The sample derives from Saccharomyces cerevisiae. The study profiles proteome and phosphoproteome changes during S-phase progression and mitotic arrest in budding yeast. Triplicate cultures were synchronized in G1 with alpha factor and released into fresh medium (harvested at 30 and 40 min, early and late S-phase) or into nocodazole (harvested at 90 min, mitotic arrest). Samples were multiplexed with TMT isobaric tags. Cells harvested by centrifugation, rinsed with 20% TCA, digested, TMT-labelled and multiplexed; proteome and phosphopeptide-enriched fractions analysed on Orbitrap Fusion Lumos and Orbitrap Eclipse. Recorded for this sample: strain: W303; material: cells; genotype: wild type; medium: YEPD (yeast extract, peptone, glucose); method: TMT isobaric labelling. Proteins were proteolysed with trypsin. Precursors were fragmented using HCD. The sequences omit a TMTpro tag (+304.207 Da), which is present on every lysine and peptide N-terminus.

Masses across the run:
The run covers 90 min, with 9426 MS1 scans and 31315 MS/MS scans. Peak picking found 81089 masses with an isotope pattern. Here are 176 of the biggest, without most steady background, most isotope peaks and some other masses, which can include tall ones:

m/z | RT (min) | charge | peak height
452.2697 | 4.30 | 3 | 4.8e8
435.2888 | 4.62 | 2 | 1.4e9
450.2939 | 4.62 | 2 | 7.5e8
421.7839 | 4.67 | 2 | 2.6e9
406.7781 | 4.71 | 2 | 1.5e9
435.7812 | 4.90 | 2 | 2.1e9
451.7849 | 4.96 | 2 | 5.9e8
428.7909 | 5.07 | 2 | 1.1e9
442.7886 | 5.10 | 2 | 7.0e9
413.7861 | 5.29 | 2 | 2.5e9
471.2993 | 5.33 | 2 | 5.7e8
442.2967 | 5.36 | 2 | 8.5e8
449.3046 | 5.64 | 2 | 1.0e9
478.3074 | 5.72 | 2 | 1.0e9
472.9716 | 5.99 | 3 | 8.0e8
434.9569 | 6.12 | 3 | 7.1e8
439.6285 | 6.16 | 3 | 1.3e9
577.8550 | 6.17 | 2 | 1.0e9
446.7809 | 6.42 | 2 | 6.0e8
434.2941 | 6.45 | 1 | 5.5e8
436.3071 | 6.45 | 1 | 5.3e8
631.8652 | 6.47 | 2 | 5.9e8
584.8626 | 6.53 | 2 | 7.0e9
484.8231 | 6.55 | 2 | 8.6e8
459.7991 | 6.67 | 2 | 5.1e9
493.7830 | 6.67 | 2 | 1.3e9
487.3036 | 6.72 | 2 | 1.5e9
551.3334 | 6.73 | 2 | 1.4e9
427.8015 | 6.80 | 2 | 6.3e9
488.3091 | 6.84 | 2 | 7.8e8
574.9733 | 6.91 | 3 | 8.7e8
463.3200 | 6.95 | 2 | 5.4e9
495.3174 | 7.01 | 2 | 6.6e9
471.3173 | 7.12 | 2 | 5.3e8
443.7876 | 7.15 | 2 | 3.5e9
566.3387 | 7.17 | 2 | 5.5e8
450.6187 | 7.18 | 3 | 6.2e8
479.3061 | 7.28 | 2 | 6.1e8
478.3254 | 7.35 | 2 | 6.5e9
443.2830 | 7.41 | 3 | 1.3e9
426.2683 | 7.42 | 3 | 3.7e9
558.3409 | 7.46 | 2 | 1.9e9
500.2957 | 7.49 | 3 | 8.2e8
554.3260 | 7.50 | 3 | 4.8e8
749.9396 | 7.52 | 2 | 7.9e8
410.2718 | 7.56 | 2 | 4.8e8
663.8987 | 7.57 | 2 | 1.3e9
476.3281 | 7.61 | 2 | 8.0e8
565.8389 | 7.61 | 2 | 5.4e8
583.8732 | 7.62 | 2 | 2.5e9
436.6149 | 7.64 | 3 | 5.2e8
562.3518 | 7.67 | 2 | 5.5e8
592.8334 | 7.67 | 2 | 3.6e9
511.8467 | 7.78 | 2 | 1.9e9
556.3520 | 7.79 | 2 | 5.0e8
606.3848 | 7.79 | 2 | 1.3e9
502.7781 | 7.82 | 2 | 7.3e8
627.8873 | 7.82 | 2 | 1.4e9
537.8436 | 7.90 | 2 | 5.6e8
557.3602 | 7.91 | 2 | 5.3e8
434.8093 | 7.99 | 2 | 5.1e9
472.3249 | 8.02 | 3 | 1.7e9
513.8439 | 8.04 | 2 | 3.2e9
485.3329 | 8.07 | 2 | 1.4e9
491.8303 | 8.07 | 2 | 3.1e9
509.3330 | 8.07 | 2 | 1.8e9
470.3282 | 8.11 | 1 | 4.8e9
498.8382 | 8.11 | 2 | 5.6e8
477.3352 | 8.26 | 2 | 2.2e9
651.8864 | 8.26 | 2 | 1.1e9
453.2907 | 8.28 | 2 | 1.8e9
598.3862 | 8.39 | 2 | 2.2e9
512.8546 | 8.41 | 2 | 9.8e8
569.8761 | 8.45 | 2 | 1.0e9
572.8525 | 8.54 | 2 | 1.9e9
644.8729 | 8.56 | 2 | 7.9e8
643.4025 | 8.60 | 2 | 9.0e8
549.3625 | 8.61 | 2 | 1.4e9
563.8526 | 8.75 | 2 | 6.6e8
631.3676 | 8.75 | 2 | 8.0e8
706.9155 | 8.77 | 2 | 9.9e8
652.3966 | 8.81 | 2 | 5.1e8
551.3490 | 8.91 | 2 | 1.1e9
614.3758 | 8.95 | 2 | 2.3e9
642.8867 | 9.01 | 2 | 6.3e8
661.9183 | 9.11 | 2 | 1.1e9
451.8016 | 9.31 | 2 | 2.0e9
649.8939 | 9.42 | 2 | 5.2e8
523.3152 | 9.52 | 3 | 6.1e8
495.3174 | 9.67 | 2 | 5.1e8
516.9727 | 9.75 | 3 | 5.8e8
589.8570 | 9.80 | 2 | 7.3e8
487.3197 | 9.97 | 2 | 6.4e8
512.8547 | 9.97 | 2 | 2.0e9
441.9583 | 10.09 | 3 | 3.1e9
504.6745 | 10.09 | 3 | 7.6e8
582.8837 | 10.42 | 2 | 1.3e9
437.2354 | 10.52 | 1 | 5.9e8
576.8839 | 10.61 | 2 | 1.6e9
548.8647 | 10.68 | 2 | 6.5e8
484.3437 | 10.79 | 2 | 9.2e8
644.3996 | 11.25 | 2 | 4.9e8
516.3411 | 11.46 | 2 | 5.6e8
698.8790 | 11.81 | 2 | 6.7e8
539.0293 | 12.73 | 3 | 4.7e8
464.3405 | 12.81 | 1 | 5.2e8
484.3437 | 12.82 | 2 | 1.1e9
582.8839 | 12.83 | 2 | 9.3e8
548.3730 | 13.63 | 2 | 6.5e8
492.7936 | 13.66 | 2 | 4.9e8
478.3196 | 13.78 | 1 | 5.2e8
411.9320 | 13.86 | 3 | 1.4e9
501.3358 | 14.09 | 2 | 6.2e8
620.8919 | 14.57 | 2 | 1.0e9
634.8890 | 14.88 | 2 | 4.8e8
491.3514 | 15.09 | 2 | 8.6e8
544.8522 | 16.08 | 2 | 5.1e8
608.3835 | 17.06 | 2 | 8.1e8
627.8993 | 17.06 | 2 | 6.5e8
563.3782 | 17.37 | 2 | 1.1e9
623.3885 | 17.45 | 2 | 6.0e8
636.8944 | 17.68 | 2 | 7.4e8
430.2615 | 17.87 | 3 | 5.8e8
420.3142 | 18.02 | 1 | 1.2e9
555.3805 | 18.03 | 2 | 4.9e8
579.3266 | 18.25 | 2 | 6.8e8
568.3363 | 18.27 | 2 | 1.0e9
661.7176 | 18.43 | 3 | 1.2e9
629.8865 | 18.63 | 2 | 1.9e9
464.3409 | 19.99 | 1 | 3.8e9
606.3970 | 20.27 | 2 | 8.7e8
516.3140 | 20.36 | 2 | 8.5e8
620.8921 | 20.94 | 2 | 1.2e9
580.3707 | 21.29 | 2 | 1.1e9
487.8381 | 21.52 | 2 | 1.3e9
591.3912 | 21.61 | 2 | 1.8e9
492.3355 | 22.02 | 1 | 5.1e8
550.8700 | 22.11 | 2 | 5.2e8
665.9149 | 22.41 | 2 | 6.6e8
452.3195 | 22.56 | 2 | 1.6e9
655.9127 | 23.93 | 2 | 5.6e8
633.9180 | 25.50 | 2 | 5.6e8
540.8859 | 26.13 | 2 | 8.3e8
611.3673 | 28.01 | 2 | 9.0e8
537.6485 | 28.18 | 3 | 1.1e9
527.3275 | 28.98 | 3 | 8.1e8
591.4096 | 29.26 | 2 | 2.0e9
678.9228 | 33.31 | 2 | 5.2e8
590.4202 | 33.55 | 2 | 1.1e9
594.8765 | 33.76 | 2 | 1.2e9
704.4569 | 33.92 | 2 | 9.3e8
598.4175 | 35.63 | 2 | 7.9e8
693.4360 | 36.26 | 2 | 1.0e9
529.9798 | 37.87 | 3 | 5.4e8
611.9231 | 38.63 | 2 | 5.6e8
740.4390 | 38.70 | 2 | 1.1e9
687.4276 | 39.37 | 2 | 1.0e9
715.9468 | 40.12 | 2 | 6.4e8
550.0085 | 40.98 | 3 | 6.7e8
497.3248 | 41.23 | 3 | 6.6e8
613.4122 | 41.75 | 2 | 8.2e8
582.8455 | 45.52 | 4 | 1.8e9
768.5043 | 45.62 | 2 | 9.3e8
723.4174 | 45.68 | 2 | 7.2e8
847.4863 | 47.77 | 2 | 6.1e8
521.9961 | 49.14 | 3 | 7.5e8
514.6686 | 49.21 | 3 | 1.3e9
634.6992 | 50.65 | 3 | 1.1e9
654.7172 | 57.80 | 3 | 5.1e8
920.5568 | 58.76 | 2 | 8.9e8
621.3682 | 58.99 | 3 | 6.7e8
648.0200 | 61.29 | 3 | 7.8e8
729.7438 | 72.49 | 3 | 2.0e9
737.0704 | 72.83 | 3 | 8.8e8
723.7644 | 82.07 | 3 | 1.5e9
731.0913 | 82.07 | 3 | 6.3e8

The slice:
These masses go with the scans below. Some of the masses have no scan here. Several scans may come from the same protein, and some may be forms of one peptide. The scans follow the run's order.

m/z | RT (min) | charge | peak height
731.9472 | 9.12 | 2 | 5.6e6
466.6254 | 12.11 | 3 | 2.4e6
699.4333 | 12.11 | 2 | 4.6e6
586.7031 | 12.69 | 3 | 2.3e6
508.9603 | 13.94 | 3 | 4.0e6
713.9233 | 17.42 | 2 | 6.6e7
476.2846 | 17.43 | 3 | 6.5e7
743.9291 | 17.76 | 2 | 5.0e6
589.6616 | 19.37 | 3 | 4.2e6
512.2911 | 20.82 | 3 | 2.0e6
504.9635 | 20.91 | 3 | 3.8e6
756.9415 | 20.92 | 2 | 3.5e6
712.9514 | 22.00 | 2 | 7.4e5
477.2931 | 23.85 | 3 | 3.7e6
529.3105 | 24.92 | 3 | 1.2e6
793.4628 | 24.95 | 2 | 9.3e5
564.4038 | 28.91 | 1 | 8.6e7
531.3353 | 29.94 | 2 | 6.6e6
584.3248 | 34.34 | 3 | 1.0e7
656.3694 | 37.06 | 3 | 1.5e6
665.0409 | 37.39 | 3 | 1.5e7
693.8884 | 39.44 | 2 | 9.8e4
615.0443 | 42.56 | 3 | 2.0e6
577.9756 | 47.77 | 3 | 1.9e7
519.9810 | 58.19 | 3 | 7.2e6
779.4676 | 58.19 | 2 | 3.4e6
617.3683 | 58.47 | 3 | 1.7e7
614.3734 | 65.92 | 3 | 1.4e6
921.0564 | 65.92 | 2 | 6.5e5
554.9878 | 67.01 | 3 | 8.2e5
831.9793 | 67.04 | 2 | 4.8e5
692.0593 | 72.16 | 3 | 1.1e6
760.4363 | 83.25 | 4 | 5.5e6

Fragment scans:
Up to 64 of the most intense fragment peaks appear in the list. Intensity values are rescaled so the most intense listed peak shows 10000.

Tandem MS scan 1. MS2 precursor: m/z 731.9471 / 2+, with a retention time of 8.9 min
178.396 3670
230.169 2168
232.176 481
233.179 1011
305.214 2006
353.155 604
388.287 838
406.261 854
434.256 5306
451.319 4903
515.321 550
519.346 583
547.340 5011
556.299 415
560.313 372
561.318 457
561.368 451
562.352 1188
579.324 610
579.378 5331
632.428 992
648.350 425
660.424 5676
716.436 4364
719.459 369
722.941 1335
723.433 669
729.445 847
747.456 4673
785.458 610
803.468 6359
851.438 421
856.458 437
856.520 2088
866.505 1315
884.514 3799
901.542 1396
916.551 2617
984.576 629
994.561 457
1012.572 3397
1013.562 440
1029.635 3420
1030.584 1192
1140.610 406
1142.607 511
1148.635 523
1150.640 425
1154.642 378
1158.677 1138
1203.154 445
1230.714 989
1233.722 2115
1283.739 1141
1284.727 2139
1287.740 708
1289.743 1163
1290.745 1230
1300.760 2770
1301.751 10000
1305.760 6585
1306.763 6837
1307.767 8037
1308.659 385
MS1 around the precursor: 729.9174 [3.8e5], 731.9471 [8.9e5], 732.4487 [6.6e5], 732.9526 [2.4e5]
Labelled peaks: 305.21 = tag ion, 353.16 = SHQ internal, 406.26 = a1, 434.26 = b1, 451.32 = y1, 515.32 = y6^2, 519.35 = a2, 547.34 = b2, 561.37 = y2-H2O, 562.35 = y2-NH3, 579.38 = y2, 632.43 = a3, 660.42 = b3, 716.44 = y3, 719.46 = a4, 722.94 = parent-H2O^2, 723.43 = parent-NH3^2, 729.45 = b4-H2O, 747.46 = b4, 785.46 = y4-H2O, 803.47 = y4, 856.52 = a5, 866.51 = b5-H2O, 884.51 = b5, 916.55 = y5, 984.58 = a6, 994.56 = b6-H2O, 1012.57 = b6, 1029.64 = y6
What it could be:
- ELLSHQK - 99%

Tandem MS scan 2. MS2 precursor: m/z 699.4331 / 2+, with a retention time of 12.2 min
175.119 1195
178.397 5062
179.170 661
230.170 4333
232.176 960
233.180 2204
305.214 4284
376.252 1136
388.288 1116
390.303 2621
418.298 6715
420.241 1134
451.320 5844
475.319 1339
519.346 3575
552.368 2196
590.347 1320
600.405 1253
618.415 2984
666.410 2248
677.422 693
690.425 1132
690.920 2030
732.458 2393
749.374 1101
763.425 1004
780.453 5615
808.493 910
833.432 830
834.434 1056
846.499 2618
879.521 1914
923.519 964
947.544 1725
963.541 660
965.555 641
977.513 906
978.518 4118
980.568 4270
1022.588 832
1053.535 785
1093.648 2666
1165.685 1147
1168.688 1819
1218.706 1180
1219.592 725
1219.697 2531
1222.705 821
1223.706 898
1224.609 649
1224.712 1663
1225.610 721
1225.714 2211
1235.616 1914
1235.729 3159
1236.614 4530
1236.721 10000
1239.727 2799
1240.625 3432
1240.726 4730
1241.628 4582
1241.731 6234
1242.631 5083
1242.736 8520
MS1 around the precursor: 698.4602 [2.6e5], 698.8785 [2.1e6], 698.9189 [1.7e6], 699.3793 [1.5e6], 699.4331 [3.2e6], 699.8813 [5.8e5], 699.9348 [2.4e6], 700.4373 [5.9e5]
Labelled peaks: 305.21 = tag ion, 390.30 = a1, 418.30 = b1, 451.32 = y1, 519.35 = b2, 552.37 = y2, 600.41 = b3-H2O, 618.42 = b3, 666.41 = y3, 690.43 = parent-H2O^2, 690.92 = parent-NH3^2, 732.46 = b4, 763.43 = y4-NH3, 780.45 = y4, 846.50 = b5, 879.52 = y5, 947.54 = b6, 963.54 = y6-NH3, 980.57 = y6
What it could be:
- LTVNNTK - 99%

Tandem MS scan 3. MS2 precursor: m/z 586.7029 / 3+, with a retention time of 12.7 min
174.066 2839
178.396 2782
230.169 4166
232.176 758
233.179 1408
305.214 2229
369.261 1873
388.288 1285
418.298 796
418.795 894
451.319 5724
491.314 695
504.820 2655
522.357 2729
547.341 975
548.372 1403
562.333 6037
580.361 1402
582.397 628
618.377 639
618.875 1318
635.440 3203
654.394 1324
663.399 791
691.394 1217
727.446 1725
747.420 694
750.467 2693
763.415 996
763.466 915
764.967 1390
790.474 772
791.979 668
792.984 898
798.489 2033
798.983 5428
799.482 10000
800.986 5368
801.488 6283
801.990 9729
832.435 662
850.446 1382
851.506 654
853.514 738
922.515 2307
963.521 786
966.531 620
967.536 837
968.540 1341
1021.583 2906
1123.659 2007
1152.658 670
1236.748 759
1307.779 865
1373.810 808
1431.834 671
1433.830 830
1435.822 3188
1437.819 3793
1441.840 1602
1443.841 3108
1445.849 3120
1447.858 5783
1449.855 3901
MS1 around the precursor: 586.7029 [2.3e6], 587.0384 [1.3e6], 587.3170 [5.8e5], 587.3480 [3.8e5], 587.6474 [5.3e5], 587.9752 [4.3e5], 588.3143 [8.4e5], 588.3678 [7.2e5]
Labelled peaks: 305.21 = tag ion, 369.26 = b1^2, 451.32 = y1, 504.82 = b3^2, 522.36 = y2, 562.33 = b4^2, 618.88 = b5^2, 635.44 = y3, 654.39 = b6^2, 750.47 = y4, 1021.58 = y6, 1123.66 = b4, 1236.75 = b5, 1307.78 = b6
What it could be:
- KDRDIAK - 45%

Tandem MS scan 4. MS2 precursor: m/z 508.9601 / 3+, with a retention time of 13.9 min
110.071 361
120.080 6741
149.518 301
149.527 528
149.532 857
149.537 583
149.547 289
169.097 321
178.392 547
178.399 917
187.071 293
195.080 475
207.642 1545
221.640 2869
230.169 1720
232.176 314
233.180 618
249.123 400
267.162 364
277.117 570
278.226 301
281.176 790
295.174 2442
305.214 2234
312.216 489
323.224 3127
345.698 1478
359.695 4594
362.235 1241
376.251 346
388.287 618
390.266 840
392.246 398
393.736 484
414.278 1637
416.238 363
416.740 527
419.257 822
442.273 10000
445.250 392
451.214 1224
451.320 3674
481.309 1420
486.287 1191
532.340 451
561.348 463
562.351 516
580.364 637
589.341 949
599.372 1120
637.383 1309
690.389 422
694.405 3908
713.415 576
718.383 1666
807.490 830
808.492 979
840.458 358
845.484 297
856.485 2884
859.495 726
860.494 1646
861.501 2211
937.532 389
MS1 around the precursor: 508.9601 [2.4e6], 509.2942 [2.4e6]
Labelled peaks: 110.07 = immonium H, 120.08 = immonium F, 187.07 = GE internal, 221.64 = b1^2, 249.12 = FE-CO internal, 277.12 = FE internal, 295.17 = b2^2, 305.21 = tag ion, 359.70 = b3^2, 414.28 = a1, 416.24 = b4^2, 442.27 = b1, 451.32 = y1, 561.35 = a2, 562.35 = y2-H2O, 580.36 = y2, 589.34 = b2, 637.38 = y3, 690.39 = a3, 694.41 = y4, 718.38 = b3, 807.49 = y5
What it could be:
- HFELGGEK - 99%

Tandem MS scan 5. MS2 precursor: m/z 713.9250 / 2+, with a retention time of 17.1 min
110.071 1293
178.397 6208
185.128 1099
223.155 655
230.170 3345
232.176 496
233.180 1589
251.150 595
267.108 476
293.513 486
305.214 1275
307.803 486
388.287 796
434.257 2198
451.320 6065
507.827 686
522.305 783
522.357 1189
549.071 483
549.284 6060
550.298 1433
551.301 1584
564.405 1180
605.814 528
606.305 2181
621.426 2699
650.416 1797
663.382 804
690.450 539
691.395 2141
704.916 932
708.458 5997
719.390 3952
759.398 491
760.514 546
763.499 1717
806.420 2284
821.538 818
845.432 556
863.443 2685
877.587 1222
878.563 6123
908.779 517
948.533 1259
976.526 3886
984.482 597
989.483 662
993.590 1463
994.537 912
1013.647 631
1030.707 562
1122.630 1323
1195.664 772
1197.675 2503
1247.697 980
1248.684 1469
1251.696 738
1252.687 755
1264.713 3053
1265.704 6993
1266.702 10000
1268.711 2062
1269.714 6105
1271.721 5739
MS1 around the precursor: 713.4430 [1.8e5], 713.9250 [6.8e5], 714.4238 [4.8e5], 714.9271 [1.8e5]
Labelled peaks: 305.21 = tag ion, 434.26 = b1, 451.32 = y1, 549.28 = b2, 564.41 = y2, 606.31 = b3, 621.43 = y3, 690.45 = y4-H2O, 691.40 = a4, 704.92 = parent-H2O^2, 708.46 = y4, 719.39 = b4, 806.42 = b5, 821.54 = y5, 845.43 = b6-H2O, 863.44 = b6, 878.56 = y6, 948.53 = a7, 976.53 = b7, 993.59 = y7
What it could be:
- EDGISGLK - 99%

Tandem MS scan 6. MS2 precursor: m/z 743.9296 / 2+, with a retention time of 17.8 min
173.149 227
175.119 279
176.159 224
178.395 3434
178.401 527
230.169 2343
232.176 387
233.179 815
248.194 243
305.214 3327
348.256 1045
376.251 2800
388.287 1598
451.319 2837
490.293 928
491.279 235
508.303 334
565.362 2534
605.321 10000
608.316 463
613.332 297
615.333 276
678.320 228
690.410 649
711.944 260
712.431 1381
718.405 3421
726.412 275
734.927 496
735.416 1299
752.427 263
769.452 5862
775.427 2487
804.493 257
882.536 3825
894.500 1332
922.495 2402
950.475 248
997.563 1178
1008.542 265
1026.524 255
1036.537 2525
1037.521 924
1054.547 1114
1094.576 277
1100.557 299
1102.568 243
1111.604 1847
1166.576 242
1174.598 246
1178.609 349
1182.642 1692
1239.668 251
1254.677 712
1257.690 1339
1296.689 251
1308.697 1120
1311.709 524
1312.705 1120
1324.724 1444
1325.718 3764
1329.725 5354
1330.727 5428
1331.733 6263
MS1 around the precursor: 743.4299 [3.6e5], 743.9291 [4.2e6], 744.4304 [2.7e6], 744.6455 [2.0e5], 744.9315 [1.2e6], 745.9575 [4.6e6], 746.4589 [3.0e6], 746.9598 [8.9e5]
Labelled peaks: 305.21 = tag ion, 348.26 = a1, 376.25 = b1, 451.32 = y1, 490.29 = b2, 565.36 = y2, 605.32 = b3, 690.41 = a4, 712.43 = y3, 718.41 = b4, 734.93 = parent-H2O^2, 735.42 = parent-NH3^2, 752.43 = y4-NH3, 769.45 = y4, 775.43 = b5, 882.54 = y5, 894.50 = a6, 922.50 = b6, 997.56 = y6, 1008.54 = a7, 1036.54 = b7, 1094.58 = y7-NH3, 1111.60 = y7
What it could be:
- ANDIGFNK - 99%

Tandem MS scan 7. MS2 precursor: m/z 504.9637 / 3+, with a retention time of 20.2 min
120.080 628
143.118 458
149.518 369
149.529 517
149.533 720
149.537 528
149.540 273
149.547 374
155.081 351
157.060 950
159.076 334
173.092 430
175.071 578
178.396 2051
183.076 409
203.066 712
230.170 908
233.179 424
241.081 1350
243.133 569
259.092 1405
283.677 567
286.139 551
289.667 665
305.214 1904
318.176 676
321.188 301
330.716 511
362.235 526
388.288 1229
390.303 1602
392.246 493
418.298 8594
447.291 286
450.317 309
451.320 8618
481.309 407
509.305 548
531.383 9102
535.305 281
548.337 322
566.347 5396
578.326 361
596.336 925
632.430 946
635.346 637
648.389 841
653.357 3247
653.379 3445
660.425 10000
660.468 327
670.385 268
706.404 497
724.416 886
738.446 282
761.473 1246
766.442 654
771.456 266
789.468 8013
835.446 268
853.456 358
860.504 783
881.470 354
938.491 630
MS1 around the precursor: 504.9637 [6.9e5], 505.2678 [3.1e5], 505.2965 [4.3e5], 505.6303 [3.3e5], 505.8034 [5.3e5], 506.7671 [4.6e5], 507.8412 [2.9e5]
Labelled peaks: 159.08 = AS internal, 175.07 = SD-CO internal, 203.07 = SD internal, 241.08 = EE-H2O internal, 243.13 = IE internal, 259.09 = EE internal, 283.68 = y2^2, 305.21 = tag ion, 390.30 = a1, 418.30 = b1, 451.32 = y1, 531.38 = b2, 548.34 = y2-H2O, 566.35 = y2, 632.43 = a3, 653.38 = y3, 660.43 = b3, 706.40 = y4-H2O, 724.42 = y4, 761.47 = a4, 771.46 = b4-H2O, 789.47 = b4, 835.45 = y5-H2O, 853.46 = y5, 860.50 = b5
What it could be:
- LIEEASDK - 99%

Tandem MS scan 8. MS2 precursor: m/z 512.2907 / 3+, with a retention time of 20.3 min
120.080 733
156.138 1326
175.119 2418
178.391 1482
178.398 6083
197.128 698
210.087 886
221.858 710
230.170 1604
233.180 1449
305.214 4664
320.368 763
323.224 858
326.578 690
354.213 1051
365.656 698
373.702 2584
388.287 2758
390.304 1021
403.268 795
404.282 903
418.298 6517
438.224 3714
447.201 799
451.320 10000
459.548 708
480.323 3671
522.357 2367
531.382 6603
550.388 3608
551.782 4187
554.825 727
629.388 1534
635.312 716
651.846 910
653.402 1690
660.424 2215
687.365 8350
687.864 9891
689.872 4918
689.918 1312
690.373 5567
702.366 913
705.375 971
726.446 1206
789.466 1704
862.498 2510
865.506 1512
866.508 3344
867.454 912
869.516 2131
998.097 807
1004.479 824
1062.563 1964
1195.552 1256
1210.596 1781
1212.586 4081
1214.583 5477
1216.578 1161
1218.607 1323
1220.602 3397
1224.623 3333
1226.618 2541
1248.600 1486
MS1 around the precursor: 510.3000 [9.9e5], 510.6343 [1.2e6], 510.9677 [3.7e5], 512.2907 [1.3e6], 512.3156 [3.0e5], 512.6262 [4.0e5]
Against scan 7, this peptide measures about 21.98 Da heavier. The peaks in common include scan 7's b1, b2, b3, b4 and y1.
Labelled peaks: 305.21 = tag ion, 373.70 = y4^2, 390.30 = a1, 418.30 = b1, 438.22 = y5^2, 451.32 = y1, 531.38 = b2, 660.42 = b3, 789.47 = b4, 1004.48 = y6
What it could be:
- LIEEASDK with a sodium ion in place of a proton (+21.982 Da); the site is not settled - 90%

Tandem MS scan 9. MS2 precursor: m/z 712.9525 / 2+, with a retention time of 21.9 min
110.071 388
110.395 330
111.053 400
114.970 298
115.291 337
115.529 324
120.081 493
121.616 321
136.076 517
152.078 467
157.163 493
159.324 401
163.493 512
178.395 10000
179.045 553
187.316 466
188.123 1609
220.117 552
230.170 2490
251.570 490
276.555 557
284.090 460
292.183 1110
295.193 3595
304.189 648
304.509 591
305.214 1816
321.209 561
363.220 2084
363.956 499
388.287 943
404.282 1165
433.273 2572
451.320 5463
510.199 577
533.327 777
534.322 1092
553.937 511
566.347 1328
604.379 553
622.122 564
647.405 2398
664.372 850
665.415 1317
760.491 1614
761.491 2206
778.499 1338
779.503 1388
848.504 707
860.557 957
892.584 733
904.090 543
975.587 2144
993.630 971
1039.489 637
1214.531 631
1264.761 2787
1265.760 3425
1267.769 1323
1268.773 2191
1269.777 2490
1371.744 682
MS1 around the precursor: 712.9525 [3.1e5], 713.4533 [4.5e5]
Labelled peaks: 305.21 = tag ion, 433.27 = b1, 451.32 = y1, 534.32 = b2, 566.35 = y2, 647.41 = b3, 665.42 = y3, 760.49 = b4, 778.50 = y4
What it could be:
- QTILVDK - 85%

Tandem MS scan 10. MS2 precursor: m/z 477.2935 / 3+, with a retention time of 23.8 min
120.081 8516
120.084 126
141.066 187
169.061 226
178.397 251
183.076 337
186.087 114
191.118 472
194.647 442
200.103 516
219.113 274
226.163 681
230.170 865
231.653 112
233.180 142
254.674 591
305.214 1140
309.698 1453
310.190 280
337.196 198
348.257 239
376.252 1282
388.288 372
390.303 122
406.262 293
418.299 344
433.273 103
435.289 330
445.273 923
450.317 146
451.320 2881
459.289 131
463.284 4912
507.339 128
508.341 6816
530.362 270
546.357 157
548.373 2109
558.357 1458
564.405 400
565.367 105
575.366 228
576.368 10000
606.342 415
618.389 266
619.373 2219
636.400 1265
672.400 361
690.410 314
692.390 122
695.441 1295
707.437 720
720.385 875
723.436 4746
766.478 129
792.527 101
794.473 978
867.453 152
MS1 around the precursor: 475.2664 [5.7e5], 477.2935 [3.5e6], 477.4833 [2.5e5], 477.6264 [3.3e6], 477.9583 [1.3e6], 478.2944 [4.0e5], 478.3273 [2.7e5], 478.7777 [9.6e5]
Labelled peaks: 120.08 = immonium F, 186.09 = QG internal, 191.12 = FA-CO internal, 200.10 = AQ internal, 219.11 = FA internal, 226.16 = y1^2, 254.67 = y2^2, 305.21 = tag ion, 310.19 = y3-NH3^2, 348.26 = a1, 376.25 = b1, 435.29 = a2, 445.27 = b2-H2O, 451.32 = y1, 463.28 = b2, 508.34 = y2, 548.37 = a3, 558.36 = b3-H2O, 576.37 = b3, 618.39 = y3-H2O, 619.37 = y3-NH3, 636.40 = y3, 690.41 = y4-NH3, 695.44 = a4, 707.44 = y4, 723.44 = b4, 766.48 = a5, 794.47 = b5
What it could be:
- ASLFAQGK - 99%

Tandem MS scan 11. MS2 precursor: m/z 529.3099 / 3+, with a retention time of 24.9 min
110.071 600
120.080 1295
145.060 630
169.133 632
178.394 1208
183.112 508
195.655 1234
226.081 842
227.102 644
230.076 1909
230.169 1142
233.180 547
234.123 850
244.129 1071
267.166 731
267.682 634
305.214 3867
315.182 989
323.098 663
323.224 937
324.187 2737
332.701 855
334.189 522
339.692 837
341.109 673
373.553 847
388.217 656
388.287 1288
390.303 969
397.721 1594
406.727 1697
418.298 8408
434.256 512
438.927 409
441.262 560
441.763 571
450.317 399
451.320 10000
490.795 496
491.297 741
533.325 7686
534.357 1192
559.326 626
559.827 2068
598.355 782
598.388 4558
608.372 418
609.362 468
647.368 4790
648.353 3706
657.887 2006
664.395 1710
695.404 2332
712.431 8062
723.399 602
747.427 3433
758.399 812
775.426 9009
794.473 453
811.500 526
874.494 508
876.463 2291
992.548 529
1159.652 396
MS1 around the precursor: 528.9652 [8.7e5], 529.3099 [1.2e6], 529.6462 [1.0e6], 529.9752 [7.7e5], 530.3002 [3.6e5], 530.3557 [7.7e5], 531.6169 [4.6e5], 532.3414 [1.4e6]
Labelled peaks: 120.08 = immonium F, 230.08 = DN internal, 305.21 = tag ion, 390.30 = a1, 418.30 = b1, 451.32 = y1, 533.33 = b2, 598.39 = y2, 647.37 = b3, 695.40 = y3-NH3, 712.43 = y3, 747.43 = a4, 758.40 = b4-NH3, 775.43 = b4, 794.47 = y4-NH3, 811.50 = y4, 874.49 = b5
What it could be:
- LDNQVNFK - 99%

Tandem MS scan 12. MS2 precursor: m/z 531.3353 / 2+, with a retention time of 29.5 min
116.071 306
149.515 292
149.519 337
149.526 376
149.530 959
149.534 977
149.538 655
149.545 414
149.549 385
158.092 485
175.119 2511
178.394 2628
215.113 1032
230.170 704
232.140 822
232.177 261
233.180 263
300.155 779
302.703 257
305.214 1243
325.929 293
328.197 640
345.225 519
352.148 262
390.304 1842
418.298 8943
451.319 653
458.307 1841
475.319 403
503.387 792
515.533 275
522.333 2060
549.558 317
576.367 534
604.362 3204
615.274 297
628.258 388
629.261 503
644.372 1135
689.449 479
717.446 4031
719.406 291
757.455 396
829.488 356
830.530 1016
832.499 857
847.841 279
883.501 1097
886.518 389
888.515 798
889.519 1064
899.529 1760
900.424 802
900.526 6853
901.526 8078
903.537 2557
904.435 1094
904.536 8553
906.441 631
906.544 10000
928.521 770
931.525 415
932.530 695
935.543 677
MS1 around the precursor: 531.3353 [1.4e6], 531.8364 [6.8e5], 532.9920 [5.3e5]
Labelled peaks: 158.09 = y1-NH3, 175.12 = y1, 215.11 = y2-NH3, 232.14 = y2, 300.16 = GEL internal, 305.21 = tag ion, 328.20 = y3-NH3, 345.23 = y3, 390.30 = a1, 418.30 = b1, 458.31 = y4, 475.32 = b2, 522.33 = parent-H2O^2, 576.37 = a3, 604.36 = b3, 644.37 = y6, 689.45 = a4, 717.45 = b4, 830.53 = b5
What it could be:
- LGELIGR - 99%

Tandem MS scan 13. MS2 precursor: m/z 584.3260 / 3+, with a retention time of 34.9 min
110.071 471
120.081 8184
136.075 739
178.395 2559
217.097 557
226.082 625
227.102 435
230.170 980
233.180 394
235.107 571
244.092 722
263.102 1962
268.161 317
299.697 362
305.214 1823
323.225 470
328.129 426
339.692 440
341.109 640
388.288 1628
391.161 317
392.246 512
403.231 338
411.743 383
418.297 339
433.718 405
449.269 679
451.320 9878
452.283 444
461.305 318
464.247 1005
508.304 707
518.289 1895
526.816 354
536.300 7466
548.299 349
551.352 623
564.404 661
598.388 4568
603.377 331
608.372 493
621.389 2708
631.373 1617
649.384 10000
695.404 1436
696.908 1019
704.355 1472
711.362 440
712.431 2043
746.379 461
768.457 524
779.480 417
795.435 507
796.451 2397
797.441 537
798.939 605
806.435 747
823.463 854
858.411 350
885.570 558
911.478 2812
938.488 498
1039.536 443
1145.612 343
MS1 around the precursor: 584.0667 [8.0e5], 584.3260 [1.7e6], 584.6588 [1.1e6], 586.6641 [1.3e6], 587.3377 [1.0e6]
Labelled peaks: 120.08 = immonium F, 235.11 = FD-CO internal, 244.09 = DQ internal, 263.10 = FD internal, 299.70 = y2^2, 305.21 = tag ion, 391.16 = FDQ internal, 392.25 = b1, 449.27 = b2, 451.32 = y1, 508.30 = a3, 518.29 = b3-H2O, 536.30 = b3, 598.39 = y2, 621.39 = a4, 631.37 = b4-H2O, 649.38 = b4, 695.40 = y3-NH3, 712.43 = y3, 768.46 = a5, 796.45 = b5, 823.46 = y4-NH3, 911.48 = b6, 938.49 = y5-NH3, 1039.54 = b7
What it could be:
- SGSIFDQNFK - 99%

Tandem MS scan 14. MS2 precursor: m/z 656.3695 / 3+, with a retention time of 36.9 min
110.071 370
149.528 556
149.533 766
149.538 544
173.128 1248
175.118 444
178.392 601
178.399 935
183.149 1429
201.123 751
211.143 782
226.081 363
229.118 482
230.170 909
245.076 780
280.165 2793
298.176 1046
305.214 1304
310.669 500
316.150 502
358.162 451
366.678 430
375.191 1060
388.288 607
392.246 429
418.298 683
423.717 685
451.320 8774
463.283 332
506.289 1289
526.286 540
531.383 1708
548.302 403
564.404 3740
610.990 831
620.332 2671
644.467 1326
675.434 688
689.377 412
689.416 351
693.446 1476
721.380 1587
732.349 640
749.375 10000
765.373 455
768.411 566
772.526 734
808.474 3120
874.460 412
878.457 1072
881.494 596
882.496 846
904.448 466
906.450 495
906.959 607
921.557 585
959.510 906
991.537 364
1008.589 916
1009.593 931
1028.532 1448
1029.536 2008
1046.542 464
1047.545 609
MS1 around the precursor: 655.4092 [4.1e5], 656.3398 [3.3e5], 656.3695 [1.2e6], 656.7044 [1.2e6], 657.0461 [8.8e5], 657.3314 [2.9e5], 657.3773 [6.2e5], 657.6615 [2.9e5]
Labelled peaks: 173.13 = LS-CO internal, 183.15 = PL-CO internal, 201.12 = LS internal, 211.14 = PL internal, 229.12 = ID internal, 245.08 = DE internal, 280.17 = PLS-H2O internal, 298.18 = PLS internal, 305.21 = tag ion, 316.15 = SID internal, 358.16 = IDE internal, 392.25 = b1, 451.32 = y1, 506.29 = b2, 526.29 = PLSID internal, 564.40 = y2, 620.33 = b3, 675.43 = y3-H2O, 693.45 = y3, 721.38 = a4, 732.35 = b4-NH3, 749.38 = b4, 808.47 = y4, 921.56 = y5, 959.51 = b6, 1008.59 = y6, 1009.59 = y6 M+1, 1028.53 = b7-H2O, 1046.54 = b7, 1047.55 = b7 M+1
What it could be:
- SNNEPLSIDELK - 99%

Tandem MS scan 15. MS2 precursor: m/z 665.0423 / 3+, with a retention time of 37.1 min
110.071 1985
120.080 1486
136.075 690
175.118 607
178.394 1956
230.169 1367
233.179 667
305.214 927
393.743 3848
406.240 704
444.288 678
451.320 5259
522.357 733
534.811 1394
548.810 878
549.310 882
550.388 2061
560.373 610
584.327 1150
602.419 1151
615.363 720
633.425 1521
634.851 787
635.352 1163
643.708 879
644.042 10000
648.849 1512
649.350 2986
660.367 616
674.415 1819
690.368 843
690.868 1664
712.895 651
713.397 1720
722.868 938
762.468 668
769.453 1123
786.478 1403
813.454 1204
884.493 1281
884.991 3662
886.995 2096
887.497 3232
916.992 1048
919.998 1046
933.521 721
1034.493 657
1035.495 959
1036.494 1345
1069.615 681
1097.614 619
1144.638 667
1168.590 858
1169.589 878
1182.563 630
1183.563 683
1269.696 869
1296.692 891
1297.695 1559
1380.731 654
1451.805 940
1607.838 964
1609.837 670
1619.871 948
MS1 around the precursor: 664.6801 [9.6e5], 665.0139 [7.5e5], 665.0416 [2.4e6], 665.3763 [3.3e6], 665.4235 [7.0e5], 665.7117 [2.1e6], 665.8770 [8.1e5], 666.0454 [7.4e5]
Labelled peaks: 120.08 = immonium F, 136.08 = immonium Y, 305.21 = tag ion, 393.74 = b4^2, 451.32 = y1, 548.81 = b6^2, 549.31 = b6^2 M+1, 550.39 = y2, 584.33 = b7^2, 633.43 = y3-CH4SO, 643.71 = parent-CH4SO^3, 648.85 = b8^2, 762.47 = y4-CH4SO, 769.45 = b4-NH3, 786.48 = b4, 1296.69 = b8
What it could be:
- RPLDYFAEM(+15.99)VK - 99%

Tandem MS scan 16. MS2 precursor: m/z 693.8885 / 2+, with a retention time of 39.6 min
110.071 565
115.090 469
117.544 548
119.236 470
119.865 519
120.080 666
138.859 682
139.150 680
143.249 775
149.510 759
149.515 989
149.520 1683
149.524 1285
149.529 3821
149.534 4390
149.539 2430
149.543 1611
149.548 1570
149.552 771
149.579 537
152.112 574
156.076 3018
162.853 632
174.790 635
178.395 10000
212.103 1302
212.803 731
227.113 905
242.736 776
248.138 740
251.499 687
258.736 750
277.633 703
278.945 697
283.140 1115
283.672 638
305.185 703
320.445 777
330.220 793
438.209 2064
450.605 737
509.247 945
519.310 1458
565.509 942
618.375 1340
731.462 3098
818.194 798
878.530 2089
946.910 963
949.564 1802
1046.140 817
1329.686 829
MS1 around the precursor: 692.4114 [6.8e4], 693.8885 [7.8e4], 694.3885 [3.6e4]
Labelled peaks: 110.07 = immonium H, 120.08 = immonium F, 156.08 = y1, 227.11 = y2, 283.14 = APN internal, 438.21 = y4, 509.25 = y5, 519.31 = b2, 618.38 = b3, 731.46 = b4, 878.53 = b5, 949.56 = b6
What it could be:
- VDVLFAPNAH - 99%

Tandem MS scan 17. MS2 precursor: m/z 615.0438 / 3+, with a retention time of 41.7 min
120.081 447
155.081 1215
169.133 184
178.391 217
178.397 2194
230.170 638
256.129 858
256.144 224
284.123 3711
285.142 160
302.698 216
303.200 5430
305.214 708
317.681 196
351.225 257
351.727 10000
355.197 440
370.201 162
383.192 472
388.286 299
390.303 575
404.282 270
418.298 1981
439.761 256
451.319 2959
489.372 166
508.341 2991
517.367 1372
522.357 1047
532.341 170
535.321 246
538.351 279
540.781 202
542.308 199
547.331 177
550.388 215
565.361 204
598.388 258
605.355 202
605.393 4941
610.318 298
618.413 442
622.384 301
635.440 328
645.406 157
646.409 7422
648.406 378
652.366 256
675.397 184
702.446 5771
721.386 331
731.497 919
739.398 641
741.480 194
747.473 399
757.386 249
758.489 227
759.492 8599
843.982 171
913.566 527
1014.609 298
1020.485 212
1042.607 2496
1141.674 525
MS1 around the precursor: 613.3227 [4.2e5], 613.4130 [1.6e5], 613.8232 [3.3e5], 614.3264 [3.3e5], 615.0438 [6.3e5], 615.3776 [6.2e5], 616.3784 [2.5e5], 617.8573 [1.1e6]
Labelled peaks: 155.08 = PG internal, 284.12 = PGE internal, 303.20 = y3^2, 305.21 = tag ion, 351.73 = y4^2, 383.19 = PGEV internal, 390.30 = a1, 418.30 = b1, 451.32 = y1, 489.37 = a2, 508.34 = y2, 517.37 = b2, 605.39 = y3, 618.41 = a3, 646.41 = b3, 702.45 = y4, 731.50 = a4, 741.48 = b4-H2O, 759.49 = b4, 913.57 = b6, 1014.61 = a7, 1042.61 = b7, 1141.67 = b8
What it could be:
- IVEIPGEVPPGK - 99%

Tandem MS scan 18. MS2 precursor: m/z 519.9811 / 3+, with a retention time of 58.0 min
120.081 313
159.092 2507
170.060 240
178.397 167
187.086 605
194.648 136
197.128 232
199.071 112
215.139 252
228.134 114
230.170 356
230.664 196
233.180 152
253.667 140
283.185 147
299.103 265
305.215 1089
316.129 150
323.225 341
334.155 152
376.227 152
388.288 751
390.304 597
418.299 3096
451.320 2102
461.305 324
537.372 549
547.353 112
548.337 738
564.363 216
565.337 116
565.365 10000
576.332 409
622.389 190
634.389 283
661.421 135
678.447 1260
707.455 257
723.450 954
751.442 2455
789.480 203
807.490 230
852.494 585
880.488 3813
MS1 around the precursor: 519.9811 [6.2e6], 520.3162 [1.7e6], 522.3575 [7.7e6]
Labelled peaks: 120.08 = immonium F, 159.09 = immonium W, 228.13 = IN internal, 283.19 = y2^2, 305.22 = tag ion, 316.13 = WE internal, 334.16 = FW internal, 390.30 = a1, 418.30 = b1, 451.32 = y1, 537.37 = a2, 547.35 = b2-H2O, 548.34 = y2-NH3, 565.37 = b2, 661.42 = y3-NH3, 678.45 = y3, 723.45 = a3, 751.44 = b3, 789.48 = y4-H2O, 807.49 = y4, 852.49 = a4, 880.49 = b4
What it could be:
- LFWEINK - 99%

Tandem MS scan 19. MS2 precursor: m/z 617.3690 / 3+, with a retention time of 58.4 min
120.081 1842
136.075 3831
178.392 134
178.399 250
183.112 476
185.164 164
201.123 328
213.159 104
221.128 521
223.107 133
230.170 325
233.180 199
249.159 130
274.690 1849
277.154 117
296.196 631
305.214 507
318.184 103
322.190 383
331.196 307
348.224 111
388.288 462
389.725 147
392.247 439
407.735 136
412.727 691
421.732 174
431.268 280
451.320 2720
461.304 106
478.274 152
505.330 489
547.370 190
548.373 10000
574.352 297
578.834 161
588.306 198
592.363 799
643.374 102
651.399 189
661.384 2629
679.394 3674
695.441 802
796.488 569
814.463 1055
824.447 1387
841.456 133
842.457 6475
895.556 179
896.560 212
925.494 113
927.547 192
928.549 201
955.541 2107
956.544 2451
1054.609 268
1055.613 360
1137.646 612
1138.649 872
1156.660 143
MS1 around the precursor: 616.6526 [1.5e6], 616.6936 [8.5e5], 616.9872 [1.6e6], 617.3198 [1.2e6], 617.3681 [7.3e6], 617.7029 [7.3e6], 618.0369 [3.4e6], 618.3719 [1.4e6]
Labelled peaks: 120.08 = immonium F, 136.08 = immonium Y, 183.11 = LS-H2O internal, 185.16 = IV-CO internal, 201.12 = LS internal, 213.16 = IV internal, 249.16 = YI-CO internal, 274.69 = y2^2, 277.15 = YI internal, 305.21 = tag ion, 348.22 = y3^2, 392.25 = b1, 451.32 = y1, 505.33 = b2, 548.37 = y2, 574.35 = b3-H2O, 592.36 = b3, 651.40 = a4, 661.38 = b4-H2O, 679.39 = b4, 695.44 = y3, 796.49 = y4, 814.46 = a5, 824.45 = b5-H2O, 842.46 = b5, 895.56 = y5, 927.55 = a6, 928.55 = a6 M+1, 955.54 = b6, 956.54 = b6 M+1, 1054.61 = b7, 1137.65 = b8-H2O
What it could be:
- SLSSYIVTFPK - 99%

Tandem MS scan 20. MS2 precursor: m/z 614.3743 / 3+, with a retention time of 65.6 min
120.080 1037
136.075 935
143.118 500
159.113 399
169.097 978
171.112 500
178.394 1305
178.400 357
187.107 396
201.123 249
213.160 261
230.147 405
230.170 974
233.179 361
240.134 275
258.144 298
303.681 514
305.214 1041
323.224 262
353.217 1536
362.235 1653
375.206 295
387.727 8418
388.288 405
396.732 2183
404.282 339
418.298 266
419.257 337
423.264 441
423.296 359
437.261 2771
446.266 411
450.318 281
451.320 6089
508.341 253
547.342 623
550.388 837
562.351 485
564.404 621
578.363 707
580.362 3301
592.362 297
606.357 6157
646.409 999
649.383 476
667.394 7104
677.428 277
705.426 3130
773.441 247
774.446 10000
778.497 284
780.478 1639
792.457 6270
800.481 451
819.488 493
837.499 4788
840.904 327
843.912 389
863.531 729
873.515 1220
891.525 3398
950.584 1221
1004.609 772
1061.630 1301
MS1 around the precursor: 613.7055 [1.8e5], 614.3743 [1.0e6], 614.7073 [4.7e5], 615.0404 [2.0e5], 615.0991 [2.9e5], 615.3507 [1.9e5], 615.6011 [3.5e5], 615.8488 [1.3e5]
Labelled peaks: 120.08 = immonium F, 143.12 = LG-CO internal, 159.11 = VS-CO internal, 169.10 = VS-H2O internal, 171.11 = LG internal, 187.11 = VS internal, 201.12 = LS internal, 213.16 = VL internal, 240.13 = GLS-H2O internal, 258.14 = GLS internal, 305.21 = tag ion, 362.24 = b1, 419.26 = y5^2, 451.32 = y1, 562.35 = y2-H2O, 578.36 = a3, 580.36 = y2, 606.36 = b3, 649.38 = y3-H2O, 667.39 = y3, 677.43 = a4, 705.43 = b4, 774.45 = b5-H2O, 780.48 = y4, 792.46 = b5, 819.49 = y5-H2O, 837.50 = y5, 863.53 = a6, 873.52 = b6-H2O, 891.53 = b6, 950.58 = y6, 1004.61 = b7, 1061.63 = b8
What it could be:
- GPFVSVLGLSEK - 99%

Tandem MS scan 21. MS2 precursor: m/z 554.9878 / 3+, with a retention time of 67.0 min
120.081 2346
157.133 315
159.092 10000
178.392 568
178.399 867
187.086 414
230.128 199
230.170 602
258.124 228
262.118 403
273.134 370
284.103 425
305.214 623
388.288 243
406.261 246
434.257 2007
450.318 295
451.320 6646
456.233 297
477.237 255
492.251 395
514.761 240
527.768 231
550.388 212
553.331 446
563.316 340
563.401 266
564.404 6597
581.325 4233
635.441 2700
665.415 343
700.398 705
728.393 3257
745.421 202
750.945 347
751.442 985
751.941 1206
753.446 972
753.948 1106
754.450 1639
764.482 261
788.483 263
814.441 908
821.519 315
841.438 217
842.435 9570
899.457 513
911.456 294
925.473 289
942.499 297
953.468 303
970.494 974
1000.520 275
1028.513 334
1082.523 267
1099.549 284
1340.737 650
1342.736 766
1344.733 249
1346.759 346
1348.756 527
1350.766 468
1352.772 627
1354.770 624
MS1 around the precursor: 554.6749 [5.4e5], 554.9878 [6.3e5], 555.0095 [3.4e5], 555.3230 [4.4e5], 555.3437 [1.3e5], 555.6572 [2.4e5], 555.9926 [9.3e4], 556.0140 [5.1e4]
Labelled peaks: 120.08 = immonium F, 159.09 = immonium W, 230.13 = WA-CO internal, 258.12 = WA internal, 262.12 = FN internal, 305.21 = tag ion, 406.26 = a1, 434.26 = b1, 451.32 = y1, 553.33 = a2, 563.32 = b2-H2O, 564.40 = y2, 581.33 = b2, 635.44 = y3, 700.40 = a3, 728.39 = b3, 814.44 = a4, 821.52 = y4, 842.44 = b4, 1000.52 = a5, 1028.51 = b5, 1082.52 = b6-NH3, 1099.55 = b6
What it could be:
- EFFNWALK - 99%

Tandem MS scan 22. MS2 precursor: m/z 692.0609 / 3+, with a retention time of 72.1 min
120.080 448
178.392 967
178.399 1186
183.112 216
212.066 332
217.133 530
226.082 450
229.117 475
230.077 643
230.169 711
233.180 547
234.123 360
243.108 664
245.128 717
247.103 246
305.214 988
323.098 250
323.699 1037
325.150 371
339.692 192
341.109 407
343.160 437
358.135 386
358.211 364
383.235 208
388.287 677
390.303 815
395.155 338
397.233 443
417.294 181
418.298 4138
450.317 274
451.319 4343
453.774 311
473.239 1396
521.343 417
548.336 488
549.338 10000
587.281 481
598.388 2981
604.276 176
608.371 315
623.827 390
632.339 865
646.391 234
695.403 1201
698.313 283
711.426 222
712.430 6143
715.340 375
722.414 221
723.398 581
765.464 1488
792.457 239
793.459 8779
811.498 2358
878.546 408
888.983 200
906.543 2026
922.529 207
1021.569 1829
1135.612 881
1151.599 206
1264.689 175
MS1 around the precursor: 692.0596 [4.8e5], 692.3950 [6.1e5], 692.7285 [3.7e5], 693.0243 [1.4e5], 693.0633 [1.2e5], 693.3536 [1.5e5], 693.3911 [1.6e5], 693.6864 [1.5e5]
Relative to scan 11, this peptide measures about 488.25 Da heavier. Recurring here: scan 11's b1, y1, y2, y3 and y4. Shifted by that mass: that scan's b2 to 1021.57 (b6 here), b3 to 1135.61 (b7 here).
Labelled peaks: 120.08 = immonium F, 217.13 = PF-CO internal, 229.12 = LD internal, 230.08 = DN internal, 243.11 = NQ internal, 245.13 = PF internal, 305.21 = tag ion, 343.16 = LDN internal, 358.14 = DNQ internal, 358.21 = PFL internal, 390.30 = a1, 418.30 = b1, 451.32 = y1, 473.24 = PFLD internal, 521.34 = a2, 549.34 = b2, 587.28 = PFLDN internal, 598.39 = y2, 646.39 = b3, 695.40 = y3-NH3, 712.43 = y3, 715.34 = PFLDNQ internal, 765.46 = a4, 793.46 = b4, 811.50 = y4, 878.55 = a5, 906.54 = b5, 922.53 = y5-NH3, 1021.57 = b6, 1135.61 = b7, 1151.60 = y7-NH3, 1264.69 = y8-NH3
What it could be:
- IMPFLDNQVNFK - 99%

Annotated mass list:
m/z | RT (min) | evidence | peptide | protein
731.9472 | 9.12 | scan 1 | ELLSHQK | EBP2
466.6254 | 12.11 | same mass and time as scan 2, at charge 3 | LTVNNTK | EBP2
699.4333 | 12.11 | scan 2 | LTVNNTK | EBP2
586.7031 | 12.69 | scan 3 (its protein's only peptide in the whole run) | KDRDIAK (only a guess) | REH1, if the peptide is right (rests on one peptide)
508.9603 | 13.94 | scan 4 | HFELGGEK | RPL42A
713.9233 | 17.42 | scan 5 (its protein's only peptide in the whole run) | EDGISGLK | GIS2 (rests on one peptide)
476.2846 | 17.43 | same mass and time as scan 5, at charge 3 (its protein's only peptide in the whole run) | EDGISGLK | GIS2 (rests on one peptide)
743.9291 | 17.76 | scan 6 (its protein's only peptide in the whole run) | ANDIGFNK | RPS29A (rests on one peptide)
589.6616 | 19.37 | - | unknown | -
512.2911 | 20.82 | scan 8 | LIEEASDK and a sodium ion in place of a proton (+21.982 Da), position not fixed by the fragments | EBP2
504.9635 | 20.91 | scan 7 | LIEEASDK | EBP2
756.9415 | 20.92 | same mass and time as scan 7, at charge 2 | LIEEASDK | EBP2
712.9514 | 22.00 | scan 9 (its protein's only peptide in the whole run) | QTILVDK | PXL1 (rests on one peptide)
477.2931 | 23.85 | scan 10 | ASLFAQGK | RPL42A
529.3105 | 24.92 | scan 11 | LDNQVNFK | PRE7
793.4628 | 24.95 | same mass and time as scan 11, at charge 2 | LDNQVNFK | PRE7
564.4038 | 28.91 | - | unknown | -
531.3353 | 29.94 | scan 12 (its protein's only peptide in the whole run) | LGELIGR | ARG4 (rests on one peptide)
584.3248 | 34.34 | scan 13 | SGSIFDQNFK | PSP2
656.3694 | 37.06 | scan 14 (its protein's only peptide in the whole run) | SNNEPLSIDELK | NAM9 (rests on one peptide)
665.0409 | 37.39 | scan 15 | RPLDYFAEM(+15.99)VK | EBP2
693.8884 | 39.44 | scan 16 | VDVLFAPNAH | PAN6
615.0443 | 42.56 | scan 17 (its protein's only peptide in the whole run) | IVEIPGEVPPGK | NPC2 (rests on one peptide)
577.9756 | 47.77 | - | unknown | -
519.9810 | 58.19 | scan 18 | LFWEINK | PSP2
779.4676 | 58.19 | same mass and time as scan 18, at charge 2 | LFWEINK | PSP2
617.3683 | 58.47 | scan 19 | SLSSYIVTFPK | YHR138C
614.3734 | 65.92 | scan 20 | GPFVSVLGLSEK | PAN6
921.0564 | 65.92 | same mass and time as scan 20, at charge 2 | GPFVSVLGLSEK | PAN6
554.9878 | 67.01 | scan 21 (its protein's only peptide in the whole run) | EFFNWALK | NMT1 (rests on one peptide)
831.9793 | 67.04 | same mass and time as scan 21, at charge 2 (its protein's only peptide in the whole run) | EFFNWALK | NMT1 (rests on one peptide)
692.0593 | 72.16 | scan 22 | IMPFLDNQVNFK | PRE7
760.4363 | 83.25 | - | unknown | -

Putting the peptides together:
- Scans 1, 2, 7, 8 and 15: 4 peptides of rRNA-processing protein EBP2 (EBP2, P36049). These scans cover residues 9-15, 193-199, 270-280 and 292-299 of its 427 residues.
- Scans 4 and 10: 2 peptides of Large ribosomal subunit protein eL42A (RPL42A, P0CX27). These scans cover residues 33-40 and 90-97 of its 106 residues.
- Scans 11 and 22: 2 peptides of Proteasome subunit beta type-6 (PRE7, P23724). These scans cover residues 165-176 of its 241 residues.
- Scans 13 and 18: 2 peptides of Protein PSP2 (PSP2, P50109). These scans cover residues 141-147 and 156-165 of its 593 residues.
- Scans 16 and 20: 2 peptides of Pantoate--beta-alanine ligase (PAN6, P40459). These scans cover residues 90-99 and 115-126 of its 309 residues.